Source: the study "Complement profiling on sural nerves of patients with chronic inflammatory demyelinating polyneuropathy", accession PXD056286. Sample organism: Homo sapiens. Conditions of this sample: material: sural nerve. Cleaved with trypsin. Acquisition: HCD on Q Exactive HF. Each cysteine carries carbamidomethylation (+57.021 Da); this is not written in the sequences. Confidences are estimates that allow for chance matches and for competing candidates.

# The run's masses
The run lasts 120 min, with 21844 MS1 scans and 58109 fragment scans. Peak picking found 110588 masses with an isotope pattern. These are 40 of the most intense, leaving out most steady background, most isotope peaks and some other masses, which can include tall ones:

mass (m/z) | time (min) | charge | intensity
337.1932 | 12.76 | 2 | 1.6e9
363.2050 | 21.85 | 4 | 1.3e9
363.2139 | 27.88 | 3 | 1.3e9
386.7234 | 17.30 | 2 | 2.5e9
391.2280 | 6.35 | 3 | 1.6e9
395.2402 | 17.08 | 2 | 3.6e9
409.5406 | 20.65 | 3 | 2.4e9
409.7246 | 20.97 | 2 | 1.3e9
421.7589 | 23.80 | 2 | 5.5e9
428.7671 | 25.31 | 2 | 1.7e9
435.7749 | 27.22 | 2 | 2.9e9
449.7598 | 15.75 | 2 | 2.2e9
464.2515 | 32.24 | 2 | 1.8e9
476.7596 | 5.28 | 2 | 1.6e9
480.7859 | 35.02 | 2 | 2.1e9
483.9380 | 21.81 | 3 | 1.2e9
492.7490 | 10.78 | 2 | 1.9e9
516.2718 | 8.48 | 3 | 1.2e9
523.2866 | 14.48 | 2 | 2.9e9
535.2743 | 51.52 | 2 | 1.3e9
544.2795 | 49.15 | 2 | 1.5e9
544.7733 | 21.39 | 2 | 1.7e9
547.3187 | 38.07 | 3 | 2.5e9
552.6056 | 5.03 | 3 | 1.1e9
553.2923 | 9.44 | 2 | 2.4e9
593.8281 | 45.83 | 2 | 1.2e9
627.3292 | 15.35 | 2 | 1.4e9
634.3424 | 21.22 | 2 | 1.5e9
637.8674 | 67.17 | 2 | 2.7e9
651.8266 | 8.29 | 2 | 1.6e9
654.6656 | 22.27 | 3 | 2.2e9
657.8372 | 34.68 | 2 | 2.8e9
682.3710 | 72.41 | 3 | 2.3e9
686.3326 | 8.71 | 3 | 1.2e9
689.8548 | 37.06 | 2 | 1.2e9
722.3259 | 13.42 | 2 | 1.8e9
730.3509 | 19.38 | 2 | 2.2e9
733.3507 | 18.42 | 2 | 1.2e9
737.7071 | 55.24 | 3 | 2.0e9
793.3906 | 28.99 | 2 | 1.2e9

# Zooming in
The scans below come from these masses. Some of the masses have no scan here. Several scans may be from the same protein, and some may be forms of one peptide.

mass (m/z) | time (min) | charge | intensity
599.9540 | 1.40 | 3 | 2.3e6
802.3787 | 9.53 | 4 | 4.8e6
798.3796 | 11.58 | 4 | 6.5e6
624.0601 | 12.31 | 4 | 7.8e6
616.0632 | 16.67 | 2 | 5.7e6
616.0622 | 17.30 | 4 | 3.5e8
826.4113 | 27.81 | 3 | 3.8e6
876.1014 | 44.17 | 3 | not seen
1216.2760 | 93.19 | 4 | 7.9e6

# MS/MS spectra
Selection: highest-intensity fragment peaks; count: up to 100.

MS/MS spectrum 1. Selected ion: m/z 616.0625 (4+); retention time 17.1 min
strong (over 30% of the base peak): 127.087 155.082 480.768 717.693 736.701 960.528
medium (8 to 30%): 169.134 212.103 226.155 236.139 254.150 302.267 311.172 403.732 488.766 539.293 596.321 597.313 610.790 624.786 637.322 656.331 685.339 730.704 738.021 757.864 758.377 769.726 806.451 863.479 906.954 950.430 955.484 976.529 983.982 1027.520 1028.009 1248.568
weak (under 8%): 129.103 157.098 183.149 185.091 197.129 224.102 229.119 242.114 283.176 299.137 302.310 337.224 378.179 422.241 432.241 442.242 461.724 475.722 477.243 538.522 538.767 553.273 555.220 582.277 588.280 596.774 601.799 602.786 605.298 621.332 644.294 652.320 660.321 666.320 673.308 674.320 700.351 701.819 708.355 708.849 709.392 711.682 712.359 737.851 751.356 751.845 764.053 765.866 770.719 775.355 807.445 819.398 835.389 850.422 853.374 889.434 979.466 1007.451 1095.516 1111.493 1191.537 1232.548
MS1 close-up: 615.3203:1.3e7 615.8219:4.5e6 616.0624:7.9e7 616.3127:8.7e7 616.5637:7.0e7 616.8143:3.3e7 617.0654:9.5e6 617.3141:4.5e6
Match: GPVGPSGPP[Oxidation]GKDGTSGHPGPIGPP[Oxidation]GPR
ID confidence: fair
Protein: Collagen alpha-1(III) chain (COL3A1, P02461), if the peptide is right
Peak labels:
y24+++ 736.701
b2 155.082
a2 127.087
y10 960.528
y10++ 480.768
y23+++ 717.693
y6 596.321
y8 806.451
y19++ 906.954
y25+++ 769.726
y9 863.479
y5 539.293
y20+++ 637.322
y21+++ 656.331
y8++ 403.732
y20++ 955.484
b3 254.150
b4 311.172
a3 226.155
b14++ 610.790
y22++ 1027.520
y21++ 983.982
b3-H2O 236.139
b25+++ 730.704
PV-CO internal 169.134
y16++ 757.864
y22+++ 685.339
a4 283.176
y15++ 700.351
y9++ 432.241
b17++ 751.356
VG-CO internal 129.103
GPS internal 242.114
y7 709.392
PS internal 185.091
y13++ 621.332
GPSG internal 299.137
y4 442.242
b25++ 1095.516
y18++ 850.422
b16-NH3++ 674.320
PV internal 197.129
b14-H2O++ 601.799
b24+++ 711.682
PGPIG internal 422.241
b10 819.398
GPS-H2O internal 224.102
VG internal 157.098
b6-H2O 477.243

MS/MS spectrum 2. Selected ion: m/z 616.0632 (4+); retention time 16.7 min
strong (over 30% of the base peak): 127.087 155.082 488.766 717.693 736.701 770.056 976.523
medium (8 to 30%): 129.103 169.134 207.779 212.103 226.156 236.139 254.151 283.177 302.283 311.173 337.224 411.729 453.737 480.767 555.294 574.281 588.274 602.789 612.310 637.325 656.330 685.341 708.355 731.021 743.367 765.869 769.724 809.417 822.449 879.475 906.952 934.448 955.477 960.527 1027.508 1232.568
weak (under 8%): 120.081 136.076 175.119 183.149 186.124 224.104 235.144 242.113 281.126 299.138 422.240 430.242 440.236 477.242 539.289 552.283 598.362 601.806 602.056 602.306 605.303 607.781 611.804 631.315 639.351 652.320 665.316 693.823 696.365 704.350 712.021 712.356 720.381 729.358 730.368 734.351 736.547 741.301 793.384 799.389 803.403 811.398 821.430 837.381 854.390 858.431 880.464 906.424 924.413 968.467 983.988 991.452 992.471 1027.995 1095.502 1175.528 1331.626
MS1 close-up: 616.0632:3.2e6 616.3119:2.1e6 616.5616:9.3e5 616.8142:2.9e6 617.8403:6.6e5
Match: GPVGPSGPPGKDGTSGHPGPIGP[Oxidation]P[Oxidation]GPR
ID confidence: speculative
Competing matches: GPVGPSGPPGKDGTSGHPGPIGPP[Oxidation]GP[Oxidation]R, speculative
These differ only in where the modification sits.
Protein: Collagen alpha-1(III) chain (COL3A1, P02461), if the peptide is right
Peak labels (first sequence):
y24+++ 736.701
b2 155.082
y10++ 488.766
a2 127.087
y10 976.523
y23+++ 717.693
y25+++ isotope 770.056
y6 612.310
y19++ 906.952
y25+++ 769.724
y20+++ 637.325
y8 822.449
y8++ 411.729
b4 311.173
y20++ 955.477
y21+++ 656.330
a3 226.156
b3 254.151
y9 879.475
y5 555.294
y15++ 708.355
y22+++ 685.341
y16++ 765.869
a4 283.177
b3-H2O 236.139
y22++ 1027.508
b17++ 743.367
y1 175.119
y26++++ 2nd isotope 602.306
y9++ 440.236
y26++++ isotope 602.056
y21++ 983.988
b10 803.403
y18++ 858.431
GPS internal 242.113
b16-NH3 1331.626
y26++++ 601.806
PGPIG internal 422.240
b7 552.283
GK internal 186.124
GPS-H2O internal 224.104
GPSG internal 299.138
b17-H2O++ 734.351
b6-H2O 477.242
p-NH3++++ 611.804
b8-H2O 631.315
b19-H2O++ 811.398

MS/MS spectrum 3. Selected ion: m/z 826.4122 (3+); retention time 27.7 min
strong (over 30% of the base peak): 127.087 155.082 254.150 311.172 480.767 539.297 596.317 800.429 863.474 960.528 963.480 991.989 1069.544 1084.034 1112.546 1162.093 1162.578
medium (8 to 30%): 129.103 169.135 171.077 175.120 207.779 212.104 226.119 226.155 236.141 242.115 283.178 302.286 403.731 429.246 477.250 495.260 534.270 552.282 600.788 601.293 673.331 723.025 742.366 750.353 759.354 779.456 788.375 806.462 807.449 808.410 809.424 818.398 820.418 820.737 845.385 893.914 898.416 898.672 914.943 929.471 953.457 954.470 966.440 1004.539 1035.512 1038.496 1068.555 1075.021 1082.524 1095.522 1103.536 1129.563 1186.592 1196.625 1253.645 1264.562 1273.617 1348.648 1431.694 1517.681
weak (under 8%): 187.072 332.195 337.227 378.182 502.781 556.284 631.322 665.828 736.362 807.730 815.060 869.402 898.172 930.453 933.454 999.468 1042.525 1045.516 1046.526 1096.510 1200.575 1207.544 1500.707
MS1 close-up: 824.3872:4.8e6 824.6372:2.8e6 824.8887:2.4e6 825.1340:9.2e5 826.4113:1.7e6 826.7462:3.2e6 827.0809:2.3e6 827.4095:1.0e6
Match: GPVGPSGPP[Oxidation]GKDGTSGH[Oxidation]PGPIGPP[Oxidation]GPR
ID confidence: tentative
Competing matches: GPVGPSGPPGKDGTSGH[Oxidation]P[Oxidation]GPIGPP[Oxidation]GPR, speculative
These differ only in where the modification sits.
Protein: Collagen alpha-1(III) chain (COL3A1, P02461), if the peptide is right
Peak labels (first sequence):
b2 155.082
y10 960.528
y24++ 1112.546
y20++ 963.480
y6 596.317
y23++ 1084.034
y10++ 480.767
a2 127.087
b4 311.172
y9 863.474
y21++ 991.989
y5 539.297
b3 254.150
y25++ 1162.093
y8 806.462
b7 552.282
y8++ 403.731
a3 226.155
P[Oxidation]G internal 171.077
p-H2O+++ 820.418
a4 283.178
p-NH3+++ 820.737
b17++ 759.354
y19++ 914.943
y22++ 1035.512
b6-H2O 477.250
b3-H2O 236.141
b24++ 1075.021
y1 175.120
y20-H2O++ 954.470
b25++ 1103.536
b7-H2O 534.270
b6 495.260
GPS internal 242.115
b17-H2O++ 750.353
b8-H2O 631.322

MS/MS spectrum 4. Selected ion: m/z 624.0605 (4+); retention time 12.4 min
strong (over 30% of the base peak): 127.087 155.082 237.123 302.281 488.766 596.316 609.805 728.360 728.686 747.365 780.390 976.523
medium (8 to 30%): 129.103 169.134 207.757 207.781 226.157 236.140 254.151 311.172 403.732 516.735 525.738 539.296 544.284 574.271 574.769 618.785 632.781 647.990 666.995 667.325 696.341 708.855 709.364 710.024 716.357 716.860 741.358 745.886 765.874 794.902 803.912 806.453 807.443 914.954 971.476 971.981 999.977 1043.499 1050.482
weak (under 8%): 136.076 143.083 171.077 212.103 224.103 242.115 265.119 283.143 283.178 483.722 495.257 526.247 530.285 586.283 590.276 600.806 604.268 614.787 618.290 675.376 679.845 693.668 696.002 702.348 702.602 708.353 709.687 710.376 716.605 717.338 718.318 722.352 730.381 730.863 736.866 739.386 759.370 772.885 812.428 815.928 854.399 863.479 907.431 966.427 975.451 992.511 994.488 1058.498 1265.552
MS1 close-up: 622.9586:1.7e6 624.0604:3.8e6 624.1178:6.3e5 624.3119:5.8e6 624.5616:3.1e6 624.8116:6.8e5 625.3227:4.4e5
Match: GPVGPSGP[Oxidation]P[Oxidation]GKDGTSGHP[Oxidation]GPIGPP[Oxidation]GPR
ID confidence: fair
Protein: Collagen alpha-1(III) chain (COL3A1, P02461), if the peptide is right
Peak labels:
y24+++ 747.365
b2 155.082
y10 976.523
a2 127.087
y23+++ 728.360
y10++ 488.766
y26++++ 609.805
y25+++ 780.390
y6 596.316
y20+++ 647.990
y21+++ isotope 667.325
b4 311.172
y20++ isotope 971.981
b3 254.151
a3 226.157
y21+++ 666.995
y20++ 971.476
y19++ 914.954
y5 539.296
b25+++ 741.358
y8 806.453
y16++ 765.874
y8++ 403.732
y21++ 999.977
y22+++ isotope 696.341
b3-H2O 236.140
y22++ 1043.499
y22+++ 696.002
y9 863.479
y15++ 708.353
GP[Oxidation] internal 171.077
b6 495.257
a4 283.178
GPS internal 242.115
b24+++ 722.352
y14++ 679.845
GPS-H2O internal 224.103
GP[Oxidation]-CO internal 143.083

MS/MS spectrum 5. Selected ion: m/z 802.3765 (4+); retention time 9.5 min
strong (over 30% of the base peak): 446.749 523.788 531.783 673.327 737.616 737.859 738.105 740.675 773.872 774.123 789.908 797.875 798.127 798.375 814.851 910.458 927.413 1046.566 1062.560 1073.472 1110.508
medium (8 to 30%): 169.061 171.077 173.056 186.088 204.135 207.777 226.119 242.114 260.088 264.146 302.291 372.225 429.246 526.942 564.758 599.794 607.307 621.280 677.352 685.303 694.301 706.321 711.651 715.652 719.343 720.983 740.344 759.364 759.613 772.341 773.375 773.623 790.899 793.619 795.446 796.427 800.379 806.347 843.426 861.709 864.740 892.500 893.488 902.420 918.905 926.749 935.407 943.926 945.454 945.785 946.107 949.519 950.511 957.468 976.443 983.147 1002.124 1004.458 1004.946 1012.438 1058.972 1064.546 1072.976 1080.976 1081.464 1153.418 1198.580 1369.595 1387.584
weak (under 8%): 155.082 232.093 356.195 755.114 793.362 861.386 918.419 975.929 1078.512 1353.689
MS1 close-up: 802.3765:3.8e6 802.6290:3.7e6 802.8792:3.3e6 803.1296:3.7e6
Match: DGSP[Oxidation]GGKGDRGENGSP[Oxidation]GAPGAPGHP[Oxidation]GPP[Oxidation]GPVGPAGK
ID confidence: speculative
Competing matches: DGSP[Oxidation]GGKGDRGENGSP[Oxidation]GAPGAP[Oxidation]GHPGPP[Oxidation]GPVGPAGK, speculative
These differ only in where the modification sits.
Protein: Collagen alpha-1(III) chain (COL3A1, P02461), if the peptide is right
Peak labels (first sequence):
y12 1062.560
p-NH3++++ isotope 798.375
p-NH3++++ 798.127
y18++ 789.908
y12++ 531.783
p-H2O++++ 797.875
b21++ 927.413
y35++++ 2nd isotope 774.123
y10++ 446.749
b18++ 814.851
b24++ isotope 1073.472
y21++ 910.458
y35++++ isotope 773.872
y15++ 677.352
y10 892.500
b24+++ 715.652
b15-H2O++ 685.303
y33+++ 983.147
b24++ 1072.976
b15++ 694.301
y35++++ 773.623
b26+++ 772.341
y32+++ isotope 945.785
y9 795.446
y5 429.246
y21+++ 607.307
y11 949.519
b31+++ 926.749
y2 204.135
b23++ 1004.458
y34++++ 759.364
b15 1387.584
y18+++ 526.942
P[Oxidation]G internal 171.077
y29+++ 864.740
b15-H2O 1369.595
b2 173.056
y34++++ isotope 759.613
y32+++ 945.454
y4 372.225
b3 260.088
b21-NH3++ 918.905
GAP internal 226.119
b18-NH3++ 806.347
P[Oxidation]GA internal 242.114
b29+++ 861.386
PG internal 155.082
y15 1353.689
a3 232.093
b22++ 975.929
P[Oxidation]GGK internal 356.195

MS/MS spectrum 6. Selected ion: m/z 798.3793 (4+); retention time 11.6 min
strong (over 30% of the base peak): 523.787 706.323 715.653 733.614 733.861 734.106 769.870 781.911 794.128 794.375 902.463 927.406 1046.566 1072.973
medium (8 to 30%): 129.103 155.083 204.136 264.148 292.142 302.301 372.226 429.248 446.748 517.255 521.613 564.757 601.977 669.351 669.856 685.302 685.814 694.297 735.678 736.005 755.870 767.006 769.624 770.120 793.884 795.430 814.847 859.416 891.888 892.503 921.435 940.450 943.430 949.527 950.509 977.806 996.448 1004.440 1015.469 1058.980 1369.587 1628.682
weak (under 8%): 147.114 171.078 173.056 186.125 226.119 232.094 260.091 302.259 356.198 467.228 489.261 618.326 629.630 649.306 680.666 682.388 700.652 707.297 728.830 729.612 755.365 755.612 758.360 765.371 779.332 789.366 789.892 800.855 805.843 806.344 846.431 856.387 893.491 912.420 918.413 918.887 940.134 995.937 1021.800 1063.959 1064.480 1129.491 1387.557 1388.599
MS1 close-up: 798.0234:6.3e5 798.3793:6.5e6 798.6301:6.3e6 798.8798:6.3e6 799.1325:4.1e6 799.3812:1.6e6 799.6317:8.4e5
Match: DGSP[Oxidation]GGKGDRGENGSP[Oxidation]GAPGAPGHPGPP[Oxidation]GPVGPAGK
ID confidence: fair
Protein: Collagen alpha-1(III) chain (COL3A1, P02461), if the peptide is right
Peak labels:
y12 1046.566
y12++ 523.787
y33++++ isotope 733.861
y33++++ 2nd isotope 734.106
y18++ 781.911
p-NH3++++ 794.128
b24++ 1072.973
y21++ 902.463
y33++++ 733.614
p-NH3++++ isotope 794.375
b24+++ 715.653
b21++ 927.406
y35++++ isotope 769.870
b23++ 1004.440
b18++ 814.847
y10 892.503
p-H2O++++ 793.884
y15++ isotope 669.856
y10++ 446.748
y35++++ 2nd isotope 770.120
y15++ 669.351
y33+++ 977.806
y35++++ 769.624
b15-H2O++ 685.302
b26+++ 767.006
b15++ 694.297
y11 949.527
y21+++ 601.977
y5 429.248
y9 795.430
PG internal 155.083
PGAPGH internal 517.255
y34++++ 2nd isotope 755.870
y18+++ 521.613
y2 204.136
b35+++ 1015.469
b10 943.430
b34+++ 996.448
y1-H2O 129.103
PGH internal 292.142
b18 1628.682
y29+++ 859.416
b20++ 891.888
b31+++ 921.435
y4 372.226
b15-H2O 1369.587
b2 173.056
y34++++ isotope 755.612
y34++++ 755.365
b21-NH3++ 918.887
b21-H2O++ 918.413
a3 232.094
b18-NH3++ 806.344
b3 260.091
b24-H2O++ 1063.959
b12 1129.491
y17+++ 489.261
b17++ 779.332
b23-NH3++ 995.937
y8 682.388
P[Oxidation]G internal 171.078
b15 1387.557
GAP internal 226.119
P[Oxidation]GAPGA internal 467.228
y1 147.114
y2-H2O 186.125
y32+++ 940.134
b18-H2O++ 805.843

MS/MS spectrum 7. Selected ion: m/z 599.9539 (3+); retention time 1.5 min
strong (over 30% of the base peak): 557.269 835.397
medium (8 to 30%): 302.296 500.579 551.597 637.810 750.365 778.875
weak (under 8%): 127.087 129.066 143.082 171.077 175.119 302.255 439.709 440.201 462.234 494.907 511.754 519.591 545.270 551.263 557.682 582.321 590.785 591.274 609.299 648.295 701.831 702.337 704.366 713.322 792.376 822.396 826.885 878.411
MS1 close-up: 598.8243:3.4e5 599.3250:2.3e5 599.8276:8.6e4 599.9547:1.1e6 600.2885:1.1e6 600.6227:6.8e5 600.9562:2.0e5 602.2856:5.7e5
Match: GAP[Oxidation]GPQGP[Oxidation]RGDKGETGER
ID confidence: fair
Protein: Collagen alpha-1(III) chain (COL3A1, P02461), if the peptide is right
Peak labels:
y16+++ 557.269
y16++ 835.397
y15++ 778.875
y14++ 750.365
y12++ 637.810
y5 591.274
y6 648.295
y1 175.119
b2 129.066
y13++ isotope 702.337
y13++ 701.831
y4 462.234
y11++ 609.299
y16-NH3++ 826.885

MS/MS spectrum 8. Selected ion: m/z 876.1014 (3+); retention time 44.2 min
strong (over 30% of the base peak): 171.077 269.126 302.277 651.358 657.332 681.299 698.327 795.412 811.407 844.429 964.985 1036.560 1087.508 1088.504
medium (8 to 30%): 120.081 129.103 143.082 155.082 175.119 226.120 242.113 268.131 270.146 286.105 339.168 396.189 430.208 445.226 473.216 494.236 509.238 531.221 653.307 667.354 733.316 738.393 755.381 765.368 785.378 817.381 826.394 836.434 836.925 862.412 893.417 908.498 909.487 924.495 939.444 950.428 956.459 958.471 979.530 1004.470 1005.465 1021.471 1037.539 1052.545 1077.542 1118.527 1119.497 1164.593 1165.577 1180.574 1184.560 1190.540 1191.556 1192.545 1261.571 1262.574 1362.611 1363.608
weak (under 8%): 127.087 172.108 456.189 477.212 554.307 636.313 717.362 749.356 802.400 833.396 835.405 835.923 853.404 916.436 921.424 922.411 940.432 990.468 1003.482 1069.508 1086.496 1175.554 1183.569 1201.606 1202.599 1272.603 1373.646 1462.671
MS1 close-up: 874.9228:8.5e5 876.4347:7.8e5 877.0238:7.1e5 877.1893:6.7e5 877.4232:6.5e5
Match: no reliable match

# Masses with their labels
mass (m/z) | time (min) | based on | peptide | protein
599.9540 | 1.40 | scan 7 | GAP[Oxidation]GPQGP[Oxidation]RGDKGETGER (uncertain) | COL3A1, if the peptide is right
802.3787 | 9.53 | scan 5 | DGSP[Oxidation]GGKGDRGENGSP[Oxidation]GAPGAPGHP[Oxidation]GPP[Oxidation]GPVGPAGK (only a guess) | COL3A1, if the peptide is right
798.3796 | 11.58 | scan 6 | DGSP[Oxidation]GGKGDRGENGSP[Oxidation]GAPGAPGHPGPP[Oxidation]GPVGPAGK (uncertain) | COL3A1, if the peptide is right
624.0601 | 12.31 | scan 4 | GPVGPSGP[Oxidation]P[Oxidation]GKDGTSGHP[Oxidation]GPIGPP[Oxidation]GPR (uncertain) | COL3A1, if the peptide is right
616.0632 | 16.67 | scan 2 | GPVGPSGPPGKDGTSGHPGPIGP[Oxidation]P[Oxidation]GPR (only a guess) | COL3A1, if the peptide is right
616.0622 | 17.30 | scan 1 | GPVGPSGPP[Oxidation]GKDGTSGHPGPIGPP[Oxidation]GPR (uncertain) | COL3A1, if the peptide is right
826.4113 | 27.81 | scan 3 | GPVGPSGPP[Oxidation]GKDGTSGH[Oxidation]PGPIGPP[Oxidation]GPR (only a guess) | COL3A1, if the peptide is right
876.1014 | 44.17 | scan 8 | unknown | -
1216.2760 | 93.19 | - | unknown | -